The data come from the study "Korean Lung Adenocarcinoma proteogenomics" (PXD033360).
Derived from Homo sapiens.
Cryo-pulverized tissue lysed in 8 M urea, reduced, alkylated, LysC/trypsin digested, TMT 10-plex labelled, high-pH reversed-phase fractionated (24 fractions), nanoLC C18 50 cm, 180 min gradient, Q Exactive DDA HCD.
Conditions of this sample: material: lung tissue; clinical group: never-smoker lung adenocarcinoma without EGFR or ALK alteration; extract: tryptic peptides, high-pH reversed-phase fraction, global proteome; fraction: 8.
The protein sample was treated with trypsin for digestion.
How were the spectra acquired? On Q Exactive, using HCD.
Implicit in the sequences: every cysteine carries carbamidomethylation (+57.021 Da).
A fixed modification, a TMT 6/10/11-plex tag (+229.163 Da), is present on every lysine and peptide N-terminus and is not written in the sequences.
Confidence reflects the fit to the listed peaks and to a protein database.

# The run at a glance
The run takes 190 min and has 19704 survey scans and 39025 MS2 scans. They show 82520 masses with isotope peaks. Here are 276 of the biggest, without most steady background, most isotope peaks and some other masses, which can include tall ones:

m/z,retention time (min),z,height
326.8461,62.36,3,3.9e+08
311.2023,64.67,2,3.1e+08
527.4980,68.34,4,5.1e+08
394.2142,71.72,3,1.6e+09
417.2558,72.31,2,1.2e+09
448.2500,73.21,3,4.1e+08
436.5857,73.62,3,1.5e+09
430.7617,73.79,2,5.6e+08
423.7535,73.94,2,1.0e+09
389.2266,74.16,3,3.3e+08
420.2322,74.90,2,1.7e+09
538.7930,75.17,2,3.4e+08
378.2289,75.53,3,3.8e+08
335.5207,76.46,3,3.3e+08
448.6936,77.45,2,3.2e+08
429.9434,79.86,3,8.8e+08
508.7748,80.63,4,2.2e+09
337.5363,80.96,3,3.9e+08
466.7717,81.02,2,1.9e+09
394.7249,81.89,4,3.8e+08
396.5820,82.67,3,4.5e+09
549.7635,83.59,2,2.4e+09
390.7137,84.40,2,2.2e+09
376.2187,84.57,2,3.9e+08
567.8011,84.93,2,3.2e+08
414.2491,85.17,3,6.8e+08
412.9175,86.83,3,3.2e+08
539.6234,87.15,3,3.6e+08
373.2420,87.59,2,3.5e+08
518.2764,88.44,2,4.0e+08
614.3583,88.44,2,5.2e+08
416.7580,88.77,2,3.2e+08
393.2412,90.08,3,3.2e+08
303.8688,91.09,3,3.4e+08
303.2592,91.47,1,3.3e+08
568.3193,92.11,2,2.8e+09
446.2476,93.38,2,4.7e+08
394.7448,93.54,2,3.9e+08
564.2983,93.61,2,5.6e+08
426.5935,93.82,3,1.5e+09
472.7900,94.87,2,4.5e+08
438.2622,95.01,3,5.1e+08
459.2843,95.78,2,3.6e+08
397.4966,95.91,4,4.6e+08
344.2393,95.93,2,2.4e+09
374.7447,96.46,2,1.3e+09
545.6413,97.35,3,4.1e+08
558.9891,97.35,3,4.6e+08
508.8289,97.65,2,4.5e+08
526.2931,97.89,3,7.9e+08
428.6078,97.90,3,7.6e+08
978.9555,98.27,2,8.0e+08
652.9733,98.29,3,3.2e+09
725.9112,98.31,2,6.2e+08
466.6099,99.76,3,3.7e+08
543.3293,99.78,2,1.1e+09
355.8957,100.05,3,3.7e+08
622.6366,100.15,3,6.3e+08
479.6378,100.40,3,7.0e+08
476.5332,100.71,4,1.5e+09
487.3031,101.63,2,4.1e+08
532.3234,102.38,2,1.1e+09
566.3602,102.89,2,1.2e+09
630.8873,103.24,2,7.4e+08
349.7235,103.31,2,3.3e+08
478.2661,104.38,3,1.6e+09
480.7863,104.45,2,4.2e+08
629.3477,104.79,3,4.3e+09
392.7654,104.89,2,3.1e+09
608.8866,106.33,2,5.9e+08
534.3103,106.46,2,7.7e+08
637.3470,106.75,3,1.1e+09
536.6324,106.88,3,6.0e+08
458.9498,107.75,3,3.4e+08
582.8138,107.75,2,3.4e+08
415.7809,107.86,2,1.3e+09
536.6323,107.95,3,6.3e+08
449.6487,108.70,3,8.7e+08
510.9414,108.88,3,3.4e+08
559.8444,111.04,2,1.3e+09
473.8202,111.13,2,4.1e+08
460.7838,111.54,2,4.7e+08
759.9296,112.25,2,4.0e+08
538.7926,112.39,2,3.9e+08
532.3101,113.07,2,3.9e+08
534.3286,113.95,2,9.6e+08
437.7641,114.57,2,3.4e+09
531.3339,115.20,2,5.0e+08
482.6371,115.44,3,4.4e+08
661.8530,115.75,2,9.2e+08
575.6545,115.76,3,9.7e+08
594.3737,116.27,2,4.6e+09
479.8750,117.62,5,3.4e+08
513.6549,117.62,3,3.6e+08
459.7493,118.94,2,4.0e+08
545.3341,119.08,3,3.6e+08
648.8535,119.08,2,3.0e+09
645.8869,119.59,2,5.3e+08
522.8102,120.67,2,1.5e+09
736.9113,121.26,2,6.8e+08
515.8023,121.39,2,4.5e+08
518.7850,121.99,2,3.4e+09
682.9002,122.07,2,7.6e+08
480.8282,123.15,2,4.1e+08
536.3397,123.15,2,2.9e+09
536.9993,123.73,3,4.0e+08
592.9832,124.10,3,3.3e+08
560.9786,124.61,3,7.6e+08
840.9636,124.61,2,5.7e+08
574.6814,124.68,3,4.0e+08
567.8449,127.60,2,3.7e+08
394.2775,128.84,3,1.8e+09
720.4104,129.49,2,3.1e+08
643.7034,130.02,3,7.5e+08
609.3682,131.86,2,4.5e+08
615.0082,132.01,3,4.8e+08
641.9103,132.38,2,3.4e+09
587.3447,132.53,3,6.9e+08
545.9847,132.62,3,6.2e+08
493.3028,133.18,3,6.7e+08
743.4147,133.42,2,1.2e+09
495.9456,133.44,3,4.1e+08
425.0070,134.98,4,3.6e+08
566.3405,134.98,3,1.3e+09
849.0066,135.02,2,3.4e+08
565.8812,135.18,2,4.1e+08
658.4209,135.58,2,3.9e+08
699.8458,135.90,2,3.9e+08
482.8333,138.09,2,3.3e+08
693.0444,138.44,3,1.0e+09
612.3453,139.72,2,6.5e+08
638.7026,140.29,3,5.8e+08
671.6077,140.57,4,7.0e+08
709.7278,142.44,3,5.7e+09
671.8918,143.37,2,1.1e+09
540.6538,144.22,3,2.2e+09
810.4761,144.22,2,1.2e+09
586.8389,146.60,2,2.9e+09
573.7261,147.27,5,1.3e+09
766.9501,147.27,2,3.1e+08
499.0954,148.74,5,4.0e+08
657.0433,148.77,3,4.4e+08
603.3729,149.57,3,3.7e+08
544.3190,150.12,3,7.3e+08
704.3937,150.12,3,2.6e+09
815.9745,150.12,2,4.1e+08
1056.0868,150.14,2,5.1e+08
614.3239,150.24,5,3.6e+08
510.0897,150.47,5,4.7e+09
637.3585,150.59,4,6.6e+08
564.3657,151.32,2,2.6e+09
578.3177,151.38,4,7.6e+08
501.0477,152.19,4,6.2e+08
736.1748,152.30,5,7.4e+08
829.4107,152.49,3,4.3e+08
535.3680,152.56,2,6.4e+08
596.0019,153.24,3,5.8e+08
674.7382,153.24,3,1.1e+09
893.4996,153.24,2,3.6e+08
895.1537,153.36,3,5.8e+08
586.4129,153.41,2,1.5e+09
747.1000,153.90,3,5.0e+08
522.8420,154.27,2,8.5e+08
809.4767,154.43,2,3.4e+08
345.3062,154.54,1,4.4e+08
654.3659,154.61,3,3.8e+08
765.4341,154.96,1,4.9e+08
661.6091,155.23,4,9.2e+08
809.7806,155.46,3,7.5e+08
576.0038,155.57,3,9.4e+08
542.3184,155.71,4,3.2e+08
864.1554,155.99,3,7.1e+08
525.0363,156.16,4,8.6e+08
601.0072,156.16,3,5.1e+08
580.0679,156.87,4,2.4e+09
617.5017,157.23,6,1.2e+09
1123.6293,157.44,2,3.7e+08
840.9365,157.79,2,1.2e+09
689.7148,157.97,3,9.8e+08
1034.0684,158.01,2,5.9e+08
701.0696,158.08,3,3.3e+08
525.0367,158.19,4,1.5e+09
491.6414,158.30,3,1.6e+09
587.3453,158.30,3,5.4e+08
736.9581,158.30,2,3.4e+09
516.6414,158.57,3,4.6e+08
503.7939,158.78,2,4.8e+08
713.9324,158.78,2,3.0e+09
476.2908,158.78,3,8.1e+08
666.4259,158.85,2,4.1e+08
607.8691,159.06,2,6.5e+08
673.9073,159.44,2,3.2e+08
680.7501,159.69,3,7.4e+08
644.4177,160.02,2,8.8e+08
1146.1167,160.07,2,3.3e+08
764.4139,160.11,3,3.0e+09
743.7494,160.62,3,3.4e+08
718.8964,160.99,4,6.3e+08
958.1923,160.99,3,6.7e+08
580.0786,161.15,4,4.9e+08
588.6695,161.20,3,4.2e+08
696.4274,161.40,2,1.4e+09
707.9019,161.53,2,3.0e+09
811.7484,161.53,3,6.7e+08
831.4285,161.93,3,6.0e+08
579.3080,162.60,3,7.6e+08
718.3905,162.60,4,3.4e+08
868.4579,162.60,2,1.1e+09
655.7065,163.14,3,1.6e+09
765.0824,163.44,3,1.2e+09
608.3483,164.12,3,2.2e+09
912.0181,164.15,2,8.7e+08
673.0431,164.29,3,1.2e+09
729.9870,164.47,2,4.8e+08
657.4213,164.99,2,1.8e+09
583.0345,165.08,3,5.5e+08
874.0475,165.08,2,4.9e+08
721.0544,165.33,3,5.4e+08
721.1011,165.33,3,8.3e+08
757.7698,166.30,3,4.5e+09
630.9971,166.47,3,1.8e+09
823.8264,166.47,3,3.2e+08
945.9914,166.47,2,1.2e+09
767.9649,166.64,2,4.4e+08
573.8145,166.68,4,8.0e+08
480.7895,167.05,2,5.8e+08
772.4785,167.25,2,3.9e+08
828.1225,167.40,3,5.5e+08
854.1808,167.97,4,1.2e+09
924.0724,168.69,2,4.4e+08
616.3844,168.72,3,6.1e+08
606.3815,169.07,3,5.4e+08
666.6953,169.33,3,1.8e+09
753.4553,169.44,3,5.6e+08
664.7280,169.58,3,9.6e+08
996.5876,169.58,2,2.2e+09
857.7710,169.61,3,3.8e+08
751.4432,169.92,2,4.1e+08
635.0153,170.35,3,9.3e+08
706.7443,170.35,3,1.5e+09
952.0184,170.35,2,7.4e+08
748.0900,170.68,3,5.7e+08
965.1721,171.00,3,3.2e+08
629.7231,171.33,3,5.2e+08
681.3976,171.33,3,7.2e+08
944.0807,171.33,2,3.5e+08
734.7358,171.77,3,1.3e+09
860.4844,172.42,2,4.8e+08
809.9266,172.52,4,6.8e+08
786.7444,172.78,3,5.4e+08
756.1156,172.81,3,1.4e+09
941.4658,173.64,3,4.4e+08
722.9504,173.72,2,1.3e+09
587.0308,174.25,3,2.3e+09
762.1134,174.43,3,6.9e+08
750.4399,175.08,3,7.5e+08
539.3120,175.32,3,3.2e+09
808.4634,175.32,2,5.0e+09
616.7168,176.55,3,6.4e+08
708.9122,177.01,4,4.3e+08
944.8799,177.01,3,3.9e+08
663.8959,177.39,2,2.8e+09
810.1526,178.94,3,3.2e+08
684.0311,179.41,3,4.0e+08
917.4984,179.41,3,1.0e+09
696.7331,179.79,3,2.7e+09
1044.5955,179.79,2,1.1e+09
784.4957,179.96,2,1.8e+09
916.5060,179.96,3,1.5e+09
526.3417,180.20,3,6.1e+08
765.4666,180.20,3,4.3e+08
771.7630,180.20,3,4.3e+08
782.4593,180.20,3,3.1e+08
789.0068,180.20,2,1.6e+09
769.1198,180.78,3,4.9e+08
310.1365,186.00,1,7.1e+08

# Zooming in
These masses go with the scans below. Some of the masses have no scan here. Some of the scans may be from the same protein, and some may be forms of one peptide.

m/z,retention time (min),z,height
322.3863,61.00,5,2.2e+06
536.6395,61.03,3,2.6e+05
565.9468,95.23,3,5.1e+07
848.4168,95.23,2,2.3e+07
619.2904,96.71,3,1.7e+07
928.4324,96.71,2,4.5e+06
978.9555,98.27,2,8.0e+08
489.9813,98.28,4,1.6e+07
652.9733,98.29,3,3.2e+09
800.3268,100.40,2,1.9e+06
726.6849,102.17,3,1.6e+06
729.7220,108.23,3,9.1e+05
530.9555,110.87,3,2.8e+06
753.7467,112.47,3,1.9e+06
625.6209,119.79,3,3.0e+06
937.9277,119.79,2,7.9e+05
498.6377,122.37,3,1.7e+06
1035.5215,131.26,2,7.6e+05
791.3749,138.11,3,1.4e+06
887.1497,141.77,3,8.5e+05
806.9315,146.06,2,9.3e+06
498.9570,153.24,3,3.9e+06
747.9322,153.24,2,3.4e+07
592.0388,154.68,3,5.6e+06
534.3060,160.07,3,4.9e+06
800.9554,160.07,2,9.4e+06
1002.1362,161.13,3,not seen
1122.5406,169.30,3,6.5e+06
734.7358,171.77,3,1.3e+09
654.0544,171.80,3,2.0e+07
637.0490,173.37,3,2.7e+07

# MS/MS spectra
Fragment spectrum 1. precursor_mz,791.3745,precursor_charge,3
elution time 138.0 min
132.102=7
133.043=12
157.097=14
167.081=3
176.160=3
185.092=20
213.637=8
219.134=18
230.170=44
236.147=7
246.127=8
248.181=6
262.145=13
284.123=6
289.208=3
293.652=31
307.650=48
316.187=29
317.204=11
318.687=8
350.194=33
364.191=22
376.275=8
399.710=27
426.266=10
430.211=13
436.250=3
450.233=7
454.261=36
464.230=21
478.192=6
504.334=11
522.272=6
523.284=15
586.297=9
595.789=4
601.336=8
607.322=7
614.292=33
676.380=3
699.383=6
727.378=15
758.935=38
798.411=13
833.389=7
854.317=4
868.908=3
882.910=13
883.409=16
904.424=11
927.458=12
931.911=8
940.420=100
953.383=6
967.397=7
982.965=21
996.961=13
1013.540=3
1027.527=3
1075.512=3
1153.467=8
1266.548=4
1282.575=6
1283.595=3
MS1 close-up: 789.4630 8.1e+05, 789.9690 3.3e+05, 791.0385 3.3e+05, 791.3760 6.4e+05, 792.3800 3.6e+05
Assigned peaks: {"y1+": 132.102, "y2+": 219.134, "y3+": 316.187, "b1+": 317.204, "b2+": 454.261, "b3+": 614.292, "b3++": 307.650, "b4+": 727.378, "b4++": 364.191, "b5+": 798.411, "b5++": 399.710, "b6+": 927.458, "b6++": 464.230, "y12-CH4SO+": 1282.575, "b2-H2O+": 436.250, "a1+": 289.208, "a2+": 426.266, "a3+": 586.297, "a4+": 699.383, "internal PAD": 284.123, "imm C(cam)": 133.043, "tag ion": 230.170}
Leading candidate: SHCIAEVENDEM[Oxidation]PADLPSL
Estimated confidence: 0.80
Lower-ranked matches: SHCIAEVENDEMP[Oxidation]ADLPSL, 0.10
The fragments leave the site open.
From: Albumin (ALB, P02768)

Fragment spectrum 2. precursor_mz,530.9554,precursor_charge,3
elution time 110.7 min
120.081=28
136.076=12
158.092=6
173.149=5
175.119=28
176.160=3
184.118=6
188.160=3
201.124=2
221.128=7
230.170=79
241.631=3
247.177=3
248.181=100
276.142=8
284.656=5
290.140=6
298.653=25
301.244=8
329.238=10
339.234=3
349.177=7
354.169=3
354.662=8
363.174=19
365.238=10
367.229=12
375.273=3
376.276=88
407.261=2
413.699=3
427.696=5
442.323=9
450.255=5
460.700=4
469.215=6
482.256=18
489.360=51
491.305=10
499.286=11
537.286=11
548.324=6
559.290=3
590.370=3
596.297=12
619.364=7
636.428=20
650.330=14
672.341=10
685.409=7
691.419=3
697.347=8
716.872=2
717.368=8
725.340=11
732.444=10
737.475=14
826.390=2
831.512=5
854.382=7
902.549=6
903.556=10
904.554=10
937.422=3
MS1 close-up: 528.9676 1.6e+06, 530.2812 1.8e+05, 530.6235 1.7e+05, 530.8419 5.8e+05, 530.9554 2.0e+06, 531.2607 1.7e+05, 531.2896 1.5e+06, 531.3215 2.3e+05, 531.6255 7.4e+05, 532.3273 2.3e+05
Assigned peaks: {"y1+": 376.276, "y2+": 489.360, "y3+": 636.428, "y4+": 737.475, "b1+": 367.229, "b1++": 184.118, "b2+": 482.256, "b2++": 241.631, "b3+": 596.297, "b3++": 298.653, "b4+": 725.340, "b4++": 363.174, "b5+": 854.382, "b5++": 427.696, "b3-NH3++": 290.140, "b4-H2O++": 354.169, "b4-NH3++": 354.662, "b6-H2O+": 937.422, "b6-H2O++": 469.215, "a1+": 339.234, "a4+": 697.347, "a5+": 826.390, "imm F": 120.081, "tag ion": 230.170}
Leading candidate: HDNEETFLK
Estimated confidence: 0.99
From: Albumin (ALB, P02768)

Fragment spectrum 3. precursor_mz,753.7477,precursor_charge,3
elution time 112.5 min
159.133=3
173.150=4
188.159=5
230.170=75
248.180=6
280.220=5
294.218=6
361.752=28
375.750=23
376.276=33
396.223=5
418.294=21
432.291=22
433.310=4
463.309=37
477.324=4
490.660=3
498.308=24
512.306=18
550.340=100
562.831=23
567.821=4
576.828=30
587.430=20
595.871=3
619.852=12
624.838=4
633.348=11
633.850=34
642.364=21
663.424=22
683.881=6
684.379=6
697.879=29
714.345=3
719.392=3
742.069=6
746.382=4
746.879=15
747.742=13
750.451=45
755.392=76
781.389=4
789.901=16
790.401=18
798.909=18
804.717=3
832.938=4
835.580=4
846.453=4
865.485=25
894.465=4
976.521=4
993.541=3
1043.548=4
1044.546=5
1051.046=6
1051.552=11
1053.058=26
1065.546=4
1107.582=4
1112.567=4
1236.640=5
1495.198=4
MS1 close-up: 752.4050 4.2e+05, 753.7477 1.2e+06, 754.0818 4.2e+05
Assigned peaks: {"y1+": 376.276, "y2+": 463.309, "y3+": 550.340, "y4+": 663.424, "y5+": 750.451, "y6+": 865.485, "y7+": 993.541, "y8+": 1107.582, "b1+": 587.430, "b1++": 294.218, "b2++": 375.750, "b3++": 432.291, "b4++": 512.306, "b5++": 576.828, "b6++": 633.850, "b7++": 697.879, "b8++": 755.392, "b9++": 798.909, "y7-NH3+": 976.521, "b5-H2O++": 567.821, "b6-H2O++": 624.838, "b8-H2O++": 746.382, "b8-NH3++": 746.879, "b9-H2O++": 789.901, "b9-NH3++": 790.401, "b10-H2O++": 846.453, "a3+": 835.580, "prec-H2O+++": 747.742, "tag ion": 230.170}
Leading candidate: KYICENQDSISSK
Estimated confidence: 0.99
From: Albumin (ALB, P02768)

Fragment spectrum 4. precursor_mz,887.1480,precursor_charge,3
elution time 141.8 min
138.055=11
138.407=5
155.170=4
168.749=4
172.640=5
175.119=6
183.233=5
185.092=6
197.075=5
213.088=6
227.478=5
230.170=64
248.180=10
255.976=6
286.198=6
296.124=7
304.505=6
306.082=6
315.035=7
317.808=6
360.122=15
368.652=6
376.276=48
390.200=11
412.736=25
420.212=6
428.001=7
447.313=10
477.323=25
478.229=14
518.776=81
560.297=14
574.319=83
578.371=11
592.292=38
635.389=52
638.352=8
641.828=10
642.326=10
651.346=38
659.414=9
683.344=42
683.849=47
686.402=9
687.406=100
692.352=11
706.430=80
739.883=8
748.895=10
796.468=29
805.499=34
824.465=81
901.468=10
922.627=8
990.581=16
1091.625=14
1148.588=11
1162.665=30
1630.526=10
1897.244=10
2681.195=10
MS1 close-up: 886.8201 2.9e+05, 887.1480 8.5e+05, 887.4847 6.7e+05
Assigned peaks: {"y1+": 376.276, "y2+": 477.323, "y3+": 578.371, "y4+": 635.389, "y5+": 706.430, "y6+": 805.499, "y8+": 990.581, "y9+": 1091.625, "y10+": 1162.665, "b1+": 390.200, "b3+": 574.319, "b4+": 687.406, "b5+": 824.465, "b5++": 412.736, "b7++": 518.776, "b8++": 592.292, "b9++": 641.828, "b10++": 692.352, "b11++": 748.895, "b10-H2O++": 683.344, "b11-H2O++": 739.883, "a4+": 659.414, "a5+": 796.468, "internal PD-CO": 185.092, "internal PD": 213.088, "internal PDM[Oxidation]": 360.122, "tag ion": 230.170, "b9++ M+1": 642.326, "b10-H2O++ M+1": 683.849}
Leading candidate: CLAIHPDM[Oxidation]VTIATGQVAGTTK isolated at M+1
Estimated confidence: 0.99
From: Echinoderm microtubule-associated protein-like 2 (EML2, O95834)

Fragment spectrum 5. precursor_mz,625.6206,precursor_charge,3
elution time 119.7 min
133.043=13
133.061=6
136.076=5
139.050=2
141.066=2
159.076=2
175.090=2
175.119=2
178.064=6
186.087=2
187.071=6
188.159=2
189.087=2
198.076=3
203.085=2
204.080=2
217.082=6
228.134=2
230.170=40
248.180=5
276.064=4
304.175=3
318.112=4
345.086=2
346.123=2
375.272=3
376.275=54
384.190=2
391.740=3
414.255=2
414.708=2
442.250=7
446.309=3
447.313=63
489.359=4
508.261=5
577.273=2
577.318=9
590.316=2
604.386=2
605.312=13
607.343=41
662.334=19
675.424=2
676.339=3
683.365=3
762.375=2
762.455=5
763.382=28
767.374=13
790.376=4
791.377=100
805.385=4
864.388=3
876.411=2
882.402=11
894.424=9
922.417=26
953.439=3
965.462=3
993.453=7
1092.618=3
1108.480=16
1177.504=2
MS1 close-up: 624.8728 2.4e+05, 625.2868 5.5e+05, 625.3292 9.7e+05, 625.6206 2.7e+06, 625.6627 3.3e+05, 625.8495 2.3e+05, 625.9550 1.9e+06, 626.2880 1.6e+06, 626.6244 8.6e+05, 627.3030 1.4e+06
Assigned peaks: {"y1+": 376.275, "y2+": 447.313, "y3+": 607.343, "y3++": 304.175, "y4+": 767.374, "y4++": 384.190, "y5+": 882.402, "y6+": 953.439, "b2+": 442.250, "b3+": 605.312, "b4+": 662.334, "b5+": 791.377, "b6+": 922.417, "b7+": 993.453, "b8+": 1108.480, "y3-NH3+": 590.316, "y5-H2O+": 864.388, "a2+": 414.255, "a3+": 577.318, "a5+": 763.382, "a6+": 894.424, "a7+": 965.462, "internal GE-CO": 159.076, "internal MA-CO": 175.090, "internal GE": 187.071, "internal MA": 203.085, "internal DC": 276.064, "internal GEM": 318.112, "imm C(cam)": 133.043, "imm Y": 136.076, "tag ion": 230.170}
Leading candidate: E[Dehydrated]TYGEMADCCAK
Estimated confidence: 0.65
Lower-ranked matches: ET[Dehydrated]YGEMADCCAK, 0.20
The fragments leave the site open.
From: Albumin (ALB, P02768)

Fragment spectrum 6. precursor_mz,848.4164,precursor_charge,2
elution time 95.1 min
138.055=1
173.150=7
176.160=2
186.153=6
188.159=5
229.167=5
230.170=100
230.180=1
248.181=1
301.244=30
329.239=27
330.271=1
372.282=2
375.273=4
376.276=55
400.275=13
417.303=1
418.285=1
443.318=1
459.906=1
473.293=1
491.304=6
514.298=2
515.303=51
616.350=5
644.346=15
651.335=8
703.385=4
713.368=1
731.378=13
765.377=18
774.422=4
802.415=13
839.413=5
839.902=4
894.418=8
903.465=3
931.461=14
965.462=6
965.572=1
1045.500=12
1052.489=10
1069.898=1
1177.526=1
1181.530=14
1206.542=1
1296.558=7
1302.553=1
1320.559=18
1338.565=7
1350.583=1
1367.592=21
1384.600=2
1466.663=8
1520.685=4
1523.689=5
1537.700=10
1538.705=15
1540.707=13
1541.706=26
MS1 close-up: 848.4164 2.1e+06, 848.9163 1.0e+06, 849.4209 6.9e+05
Assigned peaks: {"y1+": 376.276, "y2+": 491.304, "y3+": 651.335, "y4+": 765.377, "y5+": 894.418, "y6+": 965.462, "y7+": 1052.489, "y8+": 1181.530, "y9+": 1296.558, "y10+": 1367.592, "b1+": 329.239, "b2+": 400.275, "b3+": 515.303, "b4+": 644.346, "b5+": 731.378, "b6+": 802.415, "b7+": 931.461, "b8+": 1045.500, "b10+": 1320.559, "y2-H2O+": 473.293, "b5-H2O+": 713.368, "b10-H2O+": 1302.553, "a1+": 301.244, "a2+": 372.282, "a4+": 616.350, "a5+": 703.385, "a6+": 774.422, "a7+": 903.465, "prec-H2O++": 839.413, "prec-NH3++": 839.902, "tag ion": 230.170}
Leading candidate: VADESAENCDK
Estimated confidence: 0.99
From: Albumin (ALB, P02768)

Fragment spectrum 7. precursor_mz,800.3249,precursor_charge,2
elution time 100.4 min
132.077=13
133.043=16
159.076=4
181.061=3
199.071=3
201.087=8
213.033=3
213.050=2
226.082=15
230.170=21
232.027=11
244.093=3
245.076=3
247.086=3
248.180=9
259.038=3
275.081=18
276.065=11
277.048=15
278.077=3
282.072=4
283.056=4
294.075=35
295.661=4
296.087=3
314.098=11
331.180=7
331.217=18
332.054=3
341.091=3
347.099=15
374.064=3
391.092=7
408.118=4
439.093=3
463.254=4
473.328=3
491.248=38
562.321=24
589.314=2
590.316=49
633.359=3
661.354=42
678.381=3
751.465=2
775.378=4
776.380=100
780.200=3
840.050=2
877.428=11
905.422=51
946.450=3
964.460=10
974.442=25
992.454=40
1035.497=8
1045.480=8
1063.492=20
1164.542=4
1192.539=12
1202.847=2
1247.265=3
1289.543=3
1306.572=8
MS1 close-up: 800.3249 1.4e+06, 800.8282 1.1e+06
Assigned peaks: {"y2+": 294.075, "y3+": 408.118, "b1+": 331.217, "b2+": 491.248, "b3+": 590.316, "b4+": 661.354, "b5+": 776.380, "b6+": 905.422, "b7+": 992.454, "b8+": 1063.492, "b9+": 1192.539, "b10+": 1306.572, "y2-H2O+": 276.065, "y3-NH3+": 391.092, "b7-H2O+": 974.442, "b8-H2O+": 1045.480, "b10-NH3+": 1289.543, "a2+": 463.254, "a3+": 562.321, "a4+": 633.359, "a6+": 877.428, "a7+": 964.460, "a8+": 1035.497, "a9+": 1164.542, "internal SA": 159.076, "internal AE": 201.087, "internal EN-H2O": 226.082, "internal EN": 244.093, "internal DE": 245.076, "internal NC-CO": 247.086, "internal NC": 275.081, "imm C(cam)": 133.043, "tag ion": 230.170}
Leading candidate: TCVADESAENCD
Estimated confidence: 0.99
From: Albumin (ALB, P02768)

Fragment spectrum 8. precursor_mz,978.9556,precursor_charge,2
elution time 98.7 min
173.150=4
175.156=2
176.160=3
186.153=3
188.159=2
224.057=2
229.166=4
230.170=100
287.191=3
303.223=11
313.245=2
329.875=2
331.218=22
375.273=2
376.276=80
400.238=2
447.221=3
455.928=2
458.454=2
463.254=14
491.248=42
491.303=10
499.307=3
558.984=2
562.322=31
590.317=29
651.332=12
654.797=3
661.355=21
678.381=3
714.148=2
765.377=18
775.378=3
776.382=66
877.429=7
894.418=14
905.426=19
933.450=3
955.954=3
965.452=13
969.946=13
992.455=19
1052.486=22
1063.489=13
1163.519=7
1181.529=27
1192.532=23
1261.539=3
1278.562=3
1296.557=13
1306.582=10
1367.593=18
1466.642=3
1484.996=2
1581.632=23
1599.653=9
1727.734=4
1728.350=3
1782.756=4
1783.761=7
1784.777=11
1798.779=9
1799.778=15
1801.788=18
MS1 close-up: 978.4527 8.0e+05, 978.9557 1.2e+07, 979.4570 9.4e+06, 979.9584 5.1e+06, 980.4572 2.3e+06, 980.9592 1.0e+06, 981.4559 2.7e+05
Against scan 6, the neutral mass is about 261.08 Da heavier. The peaks in common include scan 6's y3+, y4+, y5+, y6+, y7+, y8+, y9+ and y10+. Shifted by that mass: scan 6's b1+ to 590.317 (b3+ here), b2+ to 661.355 (b4+ here), b3+ to 776.382 (b5+ here), b4+ to 905.426 (b6+ here), b5+ to 992.455 (b7+ here).
Assigned peaks: {"y1+": 376.276, "y2+": 491.303, "y3+": 651.332, "y4+": 765.377, "y5+": 894.418, "y6+": 965.452, "y7+": 1052.486, "y8+": 1181.529, "y9+": 1296.557, "y10+": 1367.593, "b1+": 331.218, "b2+": 491.248, "b3+": 590.317, "b4+": 661.355, "b5+": 776.382, "b6+": 905.426, "b7+": 992.455, "b8+": 1063.489, "b9+": 1192.532, "b10+": 1306.582, "b12+": 1581.632, "y8-H2O+": 1163.519, "a1+": 303.223, "a2+": 463.254, "a3+": 562.322, "a6+": 877.429, "prec-H2O++": 969.946, "tag ion": 230.170}
Leading candidate: TCVADESAENCDK
Estimated confidence: 0.99
From: Albumin (ALB, P02768)

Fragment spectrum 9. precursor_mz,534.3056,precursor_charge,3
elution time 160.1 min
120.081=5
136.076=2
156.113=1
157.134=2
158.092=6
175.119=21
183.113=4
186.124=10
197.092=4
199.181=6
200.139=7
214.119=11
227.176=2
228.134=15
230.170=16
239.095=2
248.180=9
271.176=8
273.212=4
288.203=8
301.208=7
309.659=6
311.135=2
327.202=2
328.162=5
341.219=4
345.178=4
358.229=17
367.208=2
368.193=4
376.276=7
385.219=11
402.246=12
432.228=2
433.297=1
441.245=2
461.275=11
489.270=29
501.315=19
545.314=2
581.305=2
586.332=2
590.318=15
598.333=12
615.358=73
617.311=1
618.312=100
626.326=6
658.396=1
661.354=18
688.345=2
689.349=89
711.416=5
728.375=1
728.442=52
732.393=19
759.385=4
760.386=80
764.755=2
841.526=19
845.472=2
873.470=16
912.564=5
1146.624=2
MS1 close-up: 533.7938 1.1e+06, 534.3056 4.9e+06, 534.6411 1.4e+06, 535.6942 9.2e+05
Assigned peaks: {"y1+": 175.119, "y2+": 288.203, "y3+": 402.246, "y4+": 501.315, "y5+": 615.358, "y6+": 728.442, "y7+": 841.526, "y8+": 912.564, "b1+": 301.208, "b2+": 358.229, "b3+": 489.270, "b4+": 618.312, "b5+": 689.349, "b6+": 760.386, "b7+": 873.470, "y1-NH3+": 158.092, "y2-NH3+": 271.176, "y3-NH3+": 385.219, "y5-NH3+": 598.333, "y6-NH3+": 711.416, "a1+": 273.212, "a3+": 461.275, "a4+": 590.318, "a5+": 661.354, "a6+": 732.393, "a7+": 845.472, "internal NV-CO": 186.124, "internal LL-CO": 199.181, "internal LN-CO": 200.139, "internal NV": 214.119, "internal LL": 227.176, "internal LN": 228.134, "internal LNV": 327.202, "internal NVN": 328.162, "internal LLN": 341.219, "internal LNVN": 441.245, "tag ion": 230.170}
Leading candidate: AGMEAALLNVNLR
Estimated confidence: 0.99
From: Long-chain fatty acid transport protein 1 (SLC27A1, Q6PCB7)

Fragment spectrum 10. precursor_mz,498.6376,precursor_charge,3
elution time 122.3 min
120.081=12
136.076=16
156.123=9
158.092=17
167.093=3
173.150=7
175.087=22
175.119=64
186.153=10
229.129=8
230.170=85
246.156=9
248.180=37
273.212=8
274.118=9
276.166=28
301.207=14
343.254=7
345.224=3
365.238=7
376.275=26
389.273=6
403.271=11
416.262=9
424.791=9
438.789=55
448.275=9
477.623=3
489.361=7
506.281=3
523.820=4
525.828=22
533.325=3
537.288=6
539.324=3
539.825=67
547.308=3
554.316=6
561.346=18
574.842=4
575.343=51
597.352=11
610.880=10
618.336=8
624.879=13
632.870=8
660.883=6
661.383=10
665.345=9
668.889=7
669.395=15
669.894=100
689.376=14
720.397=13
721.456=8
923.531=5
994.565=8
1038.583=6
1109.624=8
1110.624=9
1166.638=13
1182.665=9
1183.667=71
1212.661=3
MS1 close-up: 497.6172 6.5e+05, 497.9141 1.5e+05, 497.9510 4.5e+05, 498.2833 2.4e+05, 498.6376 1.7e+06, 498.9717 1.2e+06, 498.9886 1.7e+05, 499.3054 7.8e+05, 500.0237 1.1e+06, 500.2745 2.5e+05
Assigned peaks: {"y1+": 175.119, "y2+": 246.156, "y3+": 345.224, "y4+": 416.262, "y5+": 618.336, "y6+": 689.376, "y7++": 523.820, "y8++": 597.352, "b1+": 301.207, "b2+": 448.275, "b3++": 403.271, "b4++": 438.789, "b5++": 539.825, "b6++": 575.343, "b7++": 624.879, "y1-NH3+": 158.092, "y2-NH3+": 229.129, "a1+": 273.212, "imm F": 120.081, "tag ion": 230.170}
Leading candidate: AFKAW[Oxidation]AVAR
Estimated confidence: 0.90
From: Albumin (ALB, P02768)

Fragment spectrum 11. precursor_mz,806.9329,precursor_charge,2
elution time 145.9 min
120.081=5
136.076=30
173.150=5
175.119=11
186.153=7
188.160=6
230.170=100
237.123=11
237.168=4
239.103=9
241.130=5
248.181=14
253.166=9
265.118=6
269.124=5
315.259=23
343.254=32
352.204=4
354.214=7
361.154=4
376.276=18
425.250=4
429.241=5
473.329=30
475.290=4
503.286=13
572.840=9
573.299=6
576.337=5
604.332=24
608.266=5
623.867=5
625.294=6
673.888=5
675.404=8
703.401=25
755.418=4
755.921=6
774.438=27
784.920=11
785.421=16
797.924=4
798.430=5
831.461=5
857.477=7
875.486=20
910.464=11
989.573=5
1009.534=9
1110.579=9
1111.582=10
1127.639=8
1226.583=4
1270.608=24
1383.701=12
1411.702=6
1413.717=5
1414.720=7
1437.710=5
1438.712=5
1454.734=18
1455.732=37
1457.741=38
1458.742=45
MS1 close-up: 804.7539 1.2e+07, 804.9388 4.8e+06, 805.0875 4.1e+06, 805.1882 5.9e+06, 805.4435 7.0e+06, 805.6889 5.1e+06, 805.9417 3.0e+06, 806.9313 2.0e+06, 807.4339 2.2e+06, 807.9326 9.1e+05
Assigned peaks: {"y2+": 239.103, "y5+": 625.294, "y8+": 910.464, "y9+": 1009.534, "y10+": 1110.579, "y11+": 1270.608, "b1+": 343.254, "b2+": 503.286, "b3+": 604.332, "b4+": 703.401, "b5+": 774.438, "b6+": 875.486, "b8++": 572.840, "y5-NH3+": 608.266, "b6-H2O+": 857.477, "b8-NH3+": 1127.639, "a1+": 315.259, "a2+": 475.290, "a3+": 576.337, "a4+": 675.404, "prec-H2O++": 797.924, "internal CTV": 361.154, "imm Y": 136.076, "tag ion": 230.170, "prec-H2O++ M+1": 798.430, "y10+ M+1": 1111.582}
Leading candidate: LCTVATLRETYG
Estimated confidence: 0.99
From: Albumin (ALB, P02768)

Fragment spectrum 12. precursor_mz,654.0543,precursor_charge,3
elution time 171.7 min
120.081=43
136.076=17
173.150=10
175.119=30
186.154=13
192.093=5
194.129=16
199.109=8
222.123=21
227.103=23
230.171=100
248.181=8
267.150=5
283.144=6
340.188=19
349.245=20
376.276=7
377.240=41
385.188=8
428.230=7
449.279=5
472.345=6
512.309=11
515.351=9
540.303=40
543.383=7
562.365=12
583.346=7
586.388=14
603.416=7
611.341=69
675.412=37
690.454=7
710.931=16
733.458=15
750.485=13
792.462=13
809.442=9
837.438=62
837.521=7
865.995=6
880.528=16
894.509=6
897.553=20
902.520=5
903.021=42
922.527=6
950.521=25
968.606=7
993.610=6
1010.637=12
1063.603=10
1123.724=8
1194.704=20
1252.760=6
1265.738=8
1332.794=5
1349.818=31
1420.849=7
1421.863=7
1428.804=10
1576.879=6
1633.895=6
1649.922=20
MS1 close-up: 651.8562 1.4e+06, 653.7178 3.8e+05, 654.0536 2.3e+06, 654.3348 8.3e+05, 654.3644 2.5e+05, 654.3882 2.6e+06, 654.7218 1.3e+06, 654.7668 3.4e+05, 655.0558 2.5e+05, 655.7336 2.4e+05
Assigned peaks: {"y1+": 175.119, "y3+": 603.416, "y4+": 750.485, "y5+": 897.553, "y5++": 449.279, "y6+": 1010.637, "y7+": 1123.724, "y7++": 562.365, "y8+": 1252.760, "y9+": 1349.818, "y9++": 675.412, "y10+": 1420.849, "y10++": 710.931, "y11++": 792.462, "b1+": 377.240, "b2+": 540.303, "b3+": 611.341, "b5+": 837.438, "b6+": 950.521, "b7+": 1063.603, "y2-NH3+": 515.351, "y3-NH3+": 586.388, "y4-NH3+": 733.458, "y5-NH3+": 880.528, "y6-NH3+": 993.610, "y9-NH3+": 1332.794, "a1+": 349.245, "a2+": 512.309, "a3+": 583.346, "a5+": 809.442, "a6+": 922.527, "internal PE-CO": 199.109, "internal PE": 227.103, "internal PEL": 340.188, "imm F": 120.081, "imm Y": 136.076, "tag ion": 230.171, "y10+ M+1": 1421.863}
Leading candidate: FYAPELLFFAKR
Estimated confidence: 0.99
From: Albumin (ALB, P02768)

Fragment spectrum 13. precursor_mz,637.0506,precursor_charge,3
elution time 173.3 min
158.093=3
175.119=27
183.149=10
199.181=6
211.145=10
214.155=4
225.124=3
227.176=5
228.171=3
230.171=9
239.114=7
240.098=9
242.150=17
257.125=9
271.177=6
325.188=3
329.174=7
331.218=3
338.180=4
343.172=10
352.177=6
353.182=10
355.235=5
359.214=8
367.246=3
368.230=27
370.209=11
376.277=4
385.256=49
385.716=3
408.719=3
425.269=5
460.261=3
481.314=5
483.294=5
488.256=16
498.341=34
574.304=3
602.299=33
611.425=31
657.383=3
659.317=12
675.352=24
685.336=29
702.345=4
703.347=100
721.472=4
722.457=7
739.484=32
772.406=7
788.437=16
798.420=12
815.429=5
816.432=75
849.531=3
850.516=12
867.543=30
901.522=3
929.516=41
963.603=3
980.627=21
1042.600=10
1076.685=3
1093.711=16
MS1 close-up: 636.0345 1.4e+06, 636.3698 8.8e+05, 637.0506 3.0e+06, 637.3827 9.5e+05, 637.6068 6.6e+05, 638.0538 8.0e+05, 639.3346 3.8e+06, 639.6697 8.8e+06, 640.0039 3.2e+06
Assigned peaks: {"y1+": 175.119, "y3+": 385.256, "y4+": 498.341, "y5+": 611.425, "y6+": 739.484, "y7+": 867.543, "y8+": 980.627, "y9+": 1093.711, "b1+": 359.214, "b2+": 488.256, "b3+": 602.299, "b4+": 703.347, "b5+": 816.432, "b6+": 929.516, "b7+": 1042.600, "y1-NH3+": 158.093, "y2-NH3+": 271.177, "y3-H2O+": 367.246, "y3-NH3+": 368.230, "y4-NH3+": 481.314, "y6-NH3+": 722.457, "y7-NH3+": 850.516, "y8-NH3+": 963.603, "y9-NH3+": 1076.685, "b4-H2O+": 685.336, "b5-H2O+": 798.420, "a1+": 331.218, "a2+": 460.261, "a3+": 574.304, "a4+": 675.352, "a5+": 788.437, "a6+": 901.522, "internal LP-CO": 183.149, "internal II-CO": 199.181, "internal LP": 211.145, "internal LQ-CO": 214.155, "internal II": 227.176, "internal LQ": 242.150, "internal QQ": 257.125, "internal ILQ": 355.235, "internal LQQ": 370.209, "internal ILQQ": 483.294, "tag ion": 230.171}
Leading candidate: EENTIILQQLLPLR
Estimated confidence: 0.99
From: Neurolysin, mitochondrial (NLN, Q9BYT8)

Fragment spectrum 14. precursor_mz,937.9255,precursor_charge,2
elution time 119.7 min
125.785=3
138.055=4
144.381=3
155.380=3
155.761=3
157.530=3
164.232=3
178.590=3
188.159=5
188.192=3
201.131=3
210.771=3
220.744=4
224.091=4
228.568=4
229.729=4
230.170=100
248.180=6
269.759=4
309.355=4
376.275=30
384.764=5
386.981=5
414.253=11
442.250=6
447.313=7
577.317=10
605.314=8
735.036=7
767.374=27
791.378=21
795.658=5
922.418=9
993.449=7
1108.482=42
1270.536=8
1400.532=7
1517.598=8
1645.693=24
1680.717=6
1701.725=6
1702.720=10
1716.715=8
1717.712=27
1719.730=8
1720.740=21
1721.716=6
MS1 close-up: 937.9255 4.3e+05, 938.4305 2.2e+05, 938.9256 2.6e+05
Assigned peaks: {"y1+": 376.275, "y2+": 447.313, "y4+": 767.374, "y9+": 1270.536, "b2+": 442.250, "b3+": 605.314, "b5+": 791.378, "b6+": 922.418, "b7+": 993.449, "b8+": 1108.482, "a2+": 414.253, "a3+": 577.317, "tag ion": 230.170}
Leading candidate: E[Dehydrated]TYGEMADCCAK
Estimated confidence: 0.65
Lower-ranked matches: ET[Dehydrated]YGEMADCCAK, 0.20
The fragments leave the site open.
From: Albumin (ALB, P02768)

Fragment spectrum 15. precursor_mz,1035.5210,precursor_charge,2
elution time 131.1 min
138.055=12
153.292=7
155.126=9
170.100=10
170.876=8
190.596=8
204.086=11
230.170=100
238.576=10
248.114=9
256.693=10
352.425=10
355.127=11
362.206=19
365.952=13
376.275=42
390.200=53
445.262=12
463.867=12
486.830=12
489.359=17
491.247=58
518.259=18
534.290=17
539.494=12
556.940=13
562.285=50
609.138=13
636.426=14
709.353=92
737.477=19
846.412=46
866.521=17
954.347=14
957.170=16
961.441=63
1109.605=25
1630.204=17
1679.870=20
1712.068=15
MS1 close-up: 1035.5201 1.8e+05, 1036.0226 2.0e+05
Against scan 2, this peptide measures about 479.18 Da heavier. Shared peaks include scan 2's y1+, y2+, y3+ and y4+. Shifted by that mass: that scan's b1+ to 846.412 (b5+ here), b2+ to 961.441 (b6+ here).
Assigned peaks: {"y1+": 376.275, "y2+": 489.359, "y3+": 636.426, "y4+": 737.477, "y5+": 866.521, "y7+": 1109.605, "b1+": 390.200, "b2+": 491.247, "b3+": 562.285, "b4+": 709.353, "b5+": 846.412, "b6+": 961.441, "a1+": 362.206, "a3+": 534.290, "tag ion": 230.170}
Leading candidate: CTAFHDNEETFLK
Estimated confidence: 0.99
From: Albumin (ALB, P02768)

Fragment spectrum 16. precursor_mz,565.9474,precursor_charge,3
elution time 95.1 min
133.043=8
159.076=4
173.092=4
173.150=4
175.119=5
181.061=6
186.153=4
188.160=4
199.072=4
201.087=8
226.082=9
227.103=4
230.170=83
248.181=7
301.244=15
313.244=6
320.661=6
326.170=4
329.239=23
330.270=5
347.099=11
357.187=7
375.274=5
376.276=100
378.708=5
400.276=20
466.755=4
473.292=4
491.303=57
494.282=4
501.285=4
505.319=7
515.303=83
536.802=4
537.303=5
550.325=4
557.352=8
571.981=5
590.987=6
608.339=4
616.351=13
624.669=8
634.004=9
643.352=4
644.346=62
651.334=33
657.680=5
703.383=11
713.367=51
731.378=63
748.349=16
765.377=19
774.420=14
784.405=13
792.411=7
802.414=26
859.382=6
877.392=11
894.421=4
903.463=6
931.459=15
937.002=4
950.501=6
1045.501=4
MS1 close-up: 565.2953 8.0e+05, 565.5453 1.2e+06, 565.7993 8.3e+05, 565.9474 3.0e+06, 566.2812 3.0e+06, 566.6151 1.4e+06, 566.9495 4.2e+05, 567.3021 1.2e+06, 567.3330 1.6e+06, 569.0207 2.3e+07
Same neutral mass as scan 6, at another charge and at about the same time. Recurring here: scan 6's b6+, b7+, b8+, y1+, y2+, y3+, y4+ and y5+.
Assigned peaks: {"y1+": 376.276, "y2+": 491.303, "y3+": 651.334, "y3++": 326.170, "y4+": 765.377, "y5+": 894.421, "b1+": 329.239, "b2+": 400.276, "b3+": 515.303, "b4+": 644.346, "b5+": 731.378, "b6+": 802.414, "b7+": 931.459, "b8+": 1045.501, "y2-H2O+": 473.292, "y4-NH3+": 748.349, "y5-NH3+": 877.392, "b5-H2O+": 713.367, "b6-H2O+": 784.405, "a1+": 301.244, "a4+": 616.351, "a5+": 703.383, "a6+": 774.420, "a7+": 903.463, "internal SA": 159.076, "internal AE-CO": 173.092, "internal AE": 201.087, "imm C(cam)": 133.043, "tag ion": 230.170}
Leading candidate: VADESAENCDK
Estimated confidence: 0.99
From: Albumin (ALB, P02768)

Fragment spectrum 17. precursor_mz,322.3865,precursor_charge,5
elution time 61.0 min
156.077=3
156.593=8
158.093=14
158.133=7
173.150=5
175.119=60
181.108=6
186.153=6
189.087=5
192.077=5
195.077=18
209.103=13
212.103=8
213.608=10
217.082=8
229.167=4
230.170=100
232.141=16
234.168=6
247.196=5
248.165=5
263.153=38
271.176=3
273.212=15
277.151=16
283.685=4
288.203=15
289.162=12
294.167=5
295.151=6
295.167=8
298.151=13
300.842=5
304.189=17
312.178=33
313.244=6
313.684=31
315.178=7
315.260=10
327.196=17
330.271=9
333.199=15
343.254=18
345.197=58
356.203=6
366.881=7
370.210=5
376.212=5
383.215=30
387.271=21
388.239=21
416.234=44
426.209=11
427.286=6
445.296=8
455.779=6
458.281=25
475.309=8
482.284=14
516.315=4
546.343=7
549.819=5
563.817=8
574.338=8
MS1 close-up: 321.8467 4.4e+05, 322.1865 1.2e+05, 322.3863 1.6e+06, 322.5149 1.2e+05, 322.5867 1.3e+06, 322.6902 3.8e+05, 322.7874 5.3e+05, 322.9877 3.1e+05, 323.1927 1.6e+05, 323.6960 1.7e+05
Assigned peaks: {"y1+": 175.119, "y2+": 312.178, "y2++": 156.593, "y3+": 383.215, "y4+": 482.284, "b1+": 345.197, "b2+": 416.234, "b3++": 277.151, "b4++": 455.779, "b4+++": 304.189, "b5+++": 333.199, "b6++": 563.817, "b6+++": 376.212, "y1-NH3+": 158.093, "y2-H2O+": 294.167, "y2-NH3+": 295.151, "a2+": 388.239, "internal KSE": 574.338, "tag ion": 230.170}
Leading candidate: DAHKSEVAHR
Estimated confidence: 0.99
From: Albumin (ALB, P02768)

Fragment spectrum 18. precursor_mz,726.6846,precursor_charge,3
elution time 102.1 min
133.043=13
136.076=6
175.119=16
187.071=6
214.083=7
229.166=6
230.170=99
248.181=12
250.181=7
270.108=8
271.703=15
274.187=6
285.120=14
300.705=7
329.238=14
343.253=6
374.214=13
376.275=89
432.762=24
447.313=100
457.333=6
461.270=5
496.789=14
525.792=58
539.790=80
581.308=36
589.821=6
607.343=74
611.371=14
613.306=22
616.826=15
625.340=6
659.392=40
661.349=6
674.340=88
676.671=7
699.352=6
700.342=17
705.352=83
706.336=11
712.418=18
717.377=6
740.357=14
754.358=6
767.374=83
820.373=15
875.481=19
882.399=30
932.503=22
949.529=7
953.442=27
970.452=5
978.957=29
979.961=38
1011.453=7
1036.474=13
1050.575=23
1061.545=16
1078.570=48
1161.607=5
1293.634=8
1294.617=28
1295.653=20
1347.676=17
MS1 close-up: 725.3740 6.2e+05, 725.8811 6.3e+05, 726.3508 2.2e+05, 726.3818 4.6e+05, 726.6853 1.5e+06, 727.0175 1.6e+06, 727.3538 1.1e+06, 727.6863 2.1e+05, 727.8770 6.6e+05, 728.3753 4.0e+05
Assigned peaks: {"y1+": 376.275, "y2+": 447.313, "y3+": 607.343, "y4+": 767.374, "y5+": 882.399, "y6+": 953.442, "b1+": 343.253, "b2++": 250.181, "b6+": 949.529, "b7+": 1078.570, "b7++": 539.790, "b8++": 613.306, "b10++": 706.336, "y7-CH4SO+": 1036.474, "b3-NH3+": 611.371, "b4-NH3+": 712.418, "b5-NH3+": 875.481, "b6-NH3+": 932.503, "b7-NH3+": 1061.545, "b8-CH4SO+": 1161.607, "b10-CH4SO+": 1347.676, "a7+": 1050.575, "prec-CH4SO+++": 705.352, "internal GE": 187.071, "imm C(cam)": 133.043, "imm Y": 136.076, "tag ion": 230.170}
Leading candidate: LRETYGEM[Oxidation]ADCCAK
Estimated confidence: 0.99
From: Albumin (ALB, P02768)

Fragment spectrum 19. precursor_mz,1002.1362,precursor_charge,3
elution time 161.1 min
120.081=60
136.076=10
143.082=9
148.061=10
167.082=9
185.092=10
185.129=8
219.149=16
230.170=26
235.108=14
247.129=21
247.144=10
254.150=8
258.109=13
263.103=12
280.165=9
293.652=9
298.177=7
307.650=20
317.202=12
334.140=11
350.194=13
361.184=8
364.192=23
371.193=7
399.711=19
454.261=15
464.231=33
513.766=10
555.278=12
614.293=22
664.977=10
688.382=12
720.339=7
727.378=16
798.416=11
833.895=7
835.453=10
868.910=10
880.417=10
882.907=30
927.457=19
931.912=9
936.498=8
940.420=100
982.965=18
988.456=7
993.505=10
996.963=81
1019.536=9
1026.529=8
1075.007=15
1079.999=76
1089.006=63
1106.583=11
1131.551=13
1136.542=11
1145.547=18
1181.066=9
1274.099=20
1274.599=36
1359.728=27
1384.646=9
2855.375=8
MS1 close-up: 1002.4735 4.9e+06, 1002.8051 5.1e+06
Assigned peaks: {"y1+": 148.061, "y2+": 247.129, "b1+": 317.202, "b2+": 454.261, "b3+": 614.293, "b3++": 307.650, "b4+": 727.378, "b4++": 364.192, "b5+": 798.416, "b5++": 399.711, "b6+": 927.457, "b6++": 464.231, "b7+": 1026.529, "b7++": 513.766, "b10+": 1384.646, "internal AAD": 258.109, "internal LPS-H2O": 280.165, "internal LPS": 298.177, "internal ADF": 334.140, "internal LAAD": 371.193, "internal PSLAAD": 555.278, "imm F": 120.081, "tag ion": 230.170}
Leading candidate: SHCIAEVENDEM[Oxidation]PADLPSLAADFVE
Estimated confidence: 0.75
Lower-ranked matches: SHCIAEVENDEMPADLP[Oxidation]SLAADFVE, 0.05; SHCIAEVENDEMP[Oxidation]ADLPSLAADFVE, 0.05
The fragments leave the site open.
From: Albumin (ALB, P02768)

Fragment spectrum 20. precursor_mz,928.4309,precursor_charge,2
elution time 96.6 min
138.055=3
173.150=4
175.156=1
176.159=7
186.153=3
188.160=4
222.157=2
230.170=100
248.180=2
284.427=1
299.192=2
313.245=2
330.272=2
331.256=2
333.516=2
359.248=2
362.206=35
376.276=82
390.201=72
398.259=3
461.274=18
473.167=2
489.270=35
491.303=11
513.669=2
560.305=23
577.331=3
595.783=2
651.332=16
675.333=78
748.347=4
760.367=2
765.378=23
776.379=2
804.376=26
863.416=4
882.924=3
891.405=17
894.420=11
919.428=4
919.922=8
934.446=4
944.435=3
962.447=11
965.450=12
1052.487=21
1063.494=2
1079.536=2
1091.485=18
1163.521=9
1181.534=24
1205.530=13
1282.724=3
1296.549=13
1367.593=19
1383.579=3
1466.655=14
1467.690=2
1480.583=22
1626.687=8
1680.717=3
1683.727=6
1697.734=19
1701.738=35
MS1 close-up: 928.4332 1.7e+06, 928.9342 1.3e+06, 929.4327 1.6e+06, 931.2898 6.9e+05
Compared with scan 8, the neutral mass is about 101.05 Da lighter. The peaks in common include scan 8's y3+, y4+, y5+, y6+, y7+, y8+, y9+ and y10+. Shifted by that mass: that scan's b2+ to 390.201 (b1+ here), b3+ to 489.270 (b2+ here), b4+ to 560.305 (b3+ here), b5+ to 675.333 (b4+ here), b6+ to 804.376 (b5+ here).
Assigned peaks: {"y1+": 376.276, "y2+": 491.303, "y3+": 651.332, "y4+": 765.378, "y5+": 894.420, "y6+": 965.450, "y7+": 1052.487, "y8+": 1181.534, "y9+": 1296.549, "y10+": 1367.593, "y11+": 1466.655, "b1+": 390.201, "b2+": 489.270, "b3+": 560.305, "b4+": 675.333, "b5+": 804.376, "b6+": 891.405, "b7+": 962.447, "b8+": 1091.485, "b9+": 1205.530, "b11+": 1480.583, "y1-NH3+": 359.248, "y4-NH3+": 748.347, "y8-H2O+": 1163.521, "b7-H2O+": 944.435, "a1+": 362.206, "a2+": 461.274, "a5+": 776.379, "a6+": 863.416, "a7+": 934.446, "a8+": 1063.494, "prec-H2O++": 919.428, "prec-NH3++": 919.922, "tag ion": 230.170}
Leading candidate: CVADESAENCDK
Estimated confidence: 0.99
From: Albumin (ALB, P02768)

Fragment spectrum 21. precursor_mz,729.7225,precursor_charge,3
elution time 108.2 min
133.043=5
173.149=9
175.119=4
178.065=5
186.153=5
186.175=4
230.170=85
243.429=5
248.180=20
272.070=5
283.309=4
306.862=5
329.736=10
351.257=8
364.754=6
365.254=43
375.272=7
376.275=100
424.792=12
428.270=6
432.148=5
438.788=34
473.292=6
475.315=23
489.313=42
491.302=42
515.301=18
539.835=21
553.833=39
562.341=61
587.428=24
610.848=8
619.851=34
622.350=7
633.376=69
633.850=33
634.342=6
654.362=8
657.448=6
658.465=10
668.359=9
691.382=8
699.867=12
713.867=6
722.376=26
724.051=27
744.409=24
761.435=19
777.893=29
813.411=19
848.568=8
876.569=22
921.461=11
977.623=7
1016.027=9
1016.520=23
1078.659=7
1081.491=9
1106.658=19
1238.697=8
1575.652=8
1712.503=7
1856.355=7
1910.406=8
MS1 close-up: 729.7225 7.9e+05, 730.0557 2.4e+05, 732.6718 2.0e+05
Assigned peaks: {"y1+": 376.275, "y2+": 491.302, "y3+": 562.341, "y4+": 633.376, "y5+": 761.435, "y6+": 921.461, "y7+": 1081.491, "b1+": 587.428, "b2+": 658.465, "b2++": 329.736, "b3++": 365.254, "b4+": 876.569, "b4++": 438.788, "b5+": 977.623, "b5++": 489.313, "b6+": 1106.658, "b6++": 553.833, "b7++": 633.850, "b8++": 713.867, "b9++": 777.893, "b10++": 813.411, "y2-H2O+": 473.292, "y5-NH3+": 744.409, "a6+": 1078.659, "prec-NH3+++": 724.051, "imm C(cam)": 133.043, "tag ion": 230.170}
Leading candidate: KAAFTECCQAADK
Estimated confidence: 0.99
From: Albumin (ALB, P02768)

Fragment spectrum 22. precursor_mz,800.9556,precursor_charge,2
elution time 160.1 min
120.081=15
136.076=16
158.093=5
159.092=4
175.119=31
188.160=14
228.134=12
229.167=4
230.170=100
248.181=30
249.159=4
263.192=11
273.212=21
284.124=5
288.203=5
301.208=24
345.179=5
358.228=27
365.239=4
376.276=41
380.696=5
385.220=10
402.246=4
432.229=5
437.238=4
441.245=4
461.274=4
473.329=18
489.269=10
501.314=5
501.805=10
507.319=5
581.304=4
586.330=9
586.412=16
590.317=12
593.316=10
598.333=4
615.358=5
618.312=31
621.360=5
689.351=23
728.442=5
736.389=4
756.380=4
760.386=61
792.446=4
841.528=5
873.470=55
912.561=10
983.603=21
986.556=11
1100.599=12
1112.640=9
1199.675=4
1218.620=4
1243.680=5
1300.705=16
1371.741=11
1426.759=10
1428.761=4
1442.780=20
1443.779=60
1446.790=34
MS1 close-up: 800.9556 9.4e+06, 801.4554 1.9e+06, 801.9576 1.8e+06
Same neutral mass as scan 9, at another charge and at about the same time. Recurring here: that scan's y1+, y2+, y3+, y4+, y5+, y6+, y7+ and y8+.
Assigned peaks: {"y1+": 175.119, "y2+": 288.203, "y3+": 402.246, "y4+": 501.314, "y5+": 615.358, "y6+": 728.442, "y7+": 841.528, "y8+": 912.561, "y9+": 983.603, "y10+": 1112.640, "y11+": 1243.680, "y12+": 1300.705, "b1+": 301.208, "b2+": 358.228, "b3+": 489.269, "b4+": 618.312, "b5+": 689.351, "b6+": 760.386, "b7+": 873.470, "b8+": 986.556, "b9+": 1100.599, "b10+": 1199.675, "y1-NH3+": 158.093, "y3-NH3+": 385.220, "y5-NH3+": 598.333, "a1+": 273.212, "a3+": 461.274, "a4+": 590.317, "prec-NH3++": 792.446, "internal LN": 228.134, "internal LNVN": 441.245, "tag ion": 230.170}
Leading candidate: AGMEAALLNVNLR
Estimated confidence: 0.99
From: Long-chain fatty acid transport protein 1 (SLC27A1, Q6PCB7)

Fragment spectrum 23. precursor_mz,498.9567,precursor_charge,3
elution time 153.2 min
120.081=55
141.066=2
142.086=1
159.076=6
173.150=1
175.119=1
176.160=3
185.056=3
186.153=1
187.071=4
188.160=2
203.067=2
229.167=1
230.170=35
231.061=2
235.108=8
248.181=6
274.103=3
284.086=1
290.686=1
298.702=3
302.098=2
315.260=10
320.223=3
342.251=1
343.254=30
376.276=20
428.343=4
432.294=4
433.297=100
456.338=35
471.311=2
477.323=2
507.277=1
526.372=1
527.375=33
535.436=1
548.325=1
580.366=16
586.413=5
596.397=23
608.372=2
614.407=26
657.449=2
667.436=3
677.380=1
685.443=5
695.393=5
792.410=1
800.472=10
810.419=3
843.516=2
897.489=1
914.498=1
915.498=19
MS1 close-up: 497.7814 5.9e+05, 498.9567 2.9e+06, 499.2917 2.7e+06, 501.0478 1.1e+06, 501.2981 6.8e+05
Assigned peaks: {"y1+": 376.276, "y2+": 433.297, "y3+": 580.366, "y3++": 290.686, "y4+": 695.393, "y5+": 810.419, "b1+": 343.254, "b2+": 456.338, "b3+": 527.375, "b4+": 614.407, "b5+": 685.443, "b6+": 800.472, "b7+": 915.498, "y4-H2O+": 677.380, "y5-H2O+": 792.410, "b4-H2O+": 596.397, "b5-H2O+": 667.436, "b7-H2O+": 897.489, "a1+": 315.260, "a2+": 428.343, "a4+": 586.413, "a5+": 657.449, "internal AS-H2O": 141.066, "internal AS": 159.076, "internal AD": 187.071, "internal DD-CO": 203.067, "internal DD": 231.061, "internal SAD": 274.103, "internal ADD": 302.098, "imm F": 120.081, "tag ion": 230.170}
Leading candidate: LLASADDFGK
Estimated confidence: 0.99
From: Echinoderm microtubule-associated protein-like 2 (EML2, O95834)

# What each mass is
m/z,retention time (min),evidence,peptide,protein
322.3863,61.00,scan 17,DAHKSEVAHR,ALB
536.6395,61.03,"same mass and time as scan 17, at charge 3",DAHKSEVAHR,ALB
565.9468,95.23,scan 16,VADESAENCDK,ALB
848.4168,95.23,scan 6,VADESAENCDK,ALB
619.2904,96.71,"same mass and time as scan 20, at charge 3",CVADESAENCDK,ALB
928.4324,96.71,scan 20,CVADESAENCDK,ALB
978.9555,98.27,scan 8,TCVADESAENCDK,ALB
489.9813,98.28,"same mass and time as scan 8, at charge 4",TCVADESAENCDK,ALB
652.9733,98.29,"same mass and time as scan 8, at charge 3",TCVADESAENCDK,ALB
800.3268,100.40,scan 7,TCVADESAENCD,ALB
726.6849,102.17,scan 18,LRETYGEM[Oxidation]ADCCAK,ALB
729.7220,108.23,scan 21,KAAFTECCQAADK,ALB
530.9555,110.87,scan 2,HDNEETFLK,ALB
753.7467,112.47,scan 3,KYICENQDSISSK,ALB
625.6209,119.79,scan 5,E[Dehydrated]TYGEMADCCAK (site uncertain),ALB
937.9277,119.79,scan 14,E[Dehydrated]TYGEMADCCAK (site uncertain),ALB
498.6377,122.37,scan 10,AFKAW[Oxidation]AVAR,ALB
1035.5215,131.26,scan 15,CTAFHDNEETFLK,ALB
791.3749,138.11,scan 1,SHCIAEVENDEM[Oxidation]PADLPSL (site uncertain),ALB
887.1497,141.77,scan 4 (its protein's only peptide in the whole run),CLAIHPDM[Oxidation]VTIATGQVAGTTK isolated at M+1,EML2 (rests on one peptide)
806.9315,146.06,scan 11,LCTVATLRETYG,ALB
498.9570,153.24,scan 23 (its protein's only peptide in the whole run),LLASADDFGK,EML2 (rests on one peptide)
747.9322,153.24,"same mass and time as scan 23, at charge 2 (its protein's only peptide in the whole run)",LLASADDFGK,EML2 (rests on one peptide)
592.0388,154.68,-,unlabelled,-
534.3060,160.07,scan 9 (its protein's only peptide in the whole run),AGMEAALLNVNLR,SLC27A1 (rests on one peptide)
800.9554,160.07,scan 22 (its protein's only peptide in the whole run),AGMEAALLNVNLR,SLC27A1 (rests on one peptide)
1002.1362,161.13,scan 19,SHCIAEVENDEM[Oxidation]PADLPSLAADFVE (site uncertain),ALB
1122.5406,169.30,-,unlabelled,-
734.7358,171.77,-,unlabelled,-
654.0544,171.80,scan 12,FYAPELLFFAKR,ALB
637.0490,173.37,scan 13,EENTIILQQLLPLR,NLN

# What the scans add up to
- Scans 1, 2, 3, 5, 6, 7, 8, 10, 11, 12, 14, 15, 16, 17, 18, 19, 20 and 21: 16 peptides of Albumin (ALB, P02768). These scans cover residues 25-34, 76-88, 98-117, 148-160, 173-184, 186-198, 234-242, 286-298 and 311-335 of its 609 residues.
- Scans 4 and 23: 2 peptides of Echinoderm microtubule-associated protein-like 2 (EML2, O95834). These scans cover residues 110-130 and 587-596 of its 649 residues.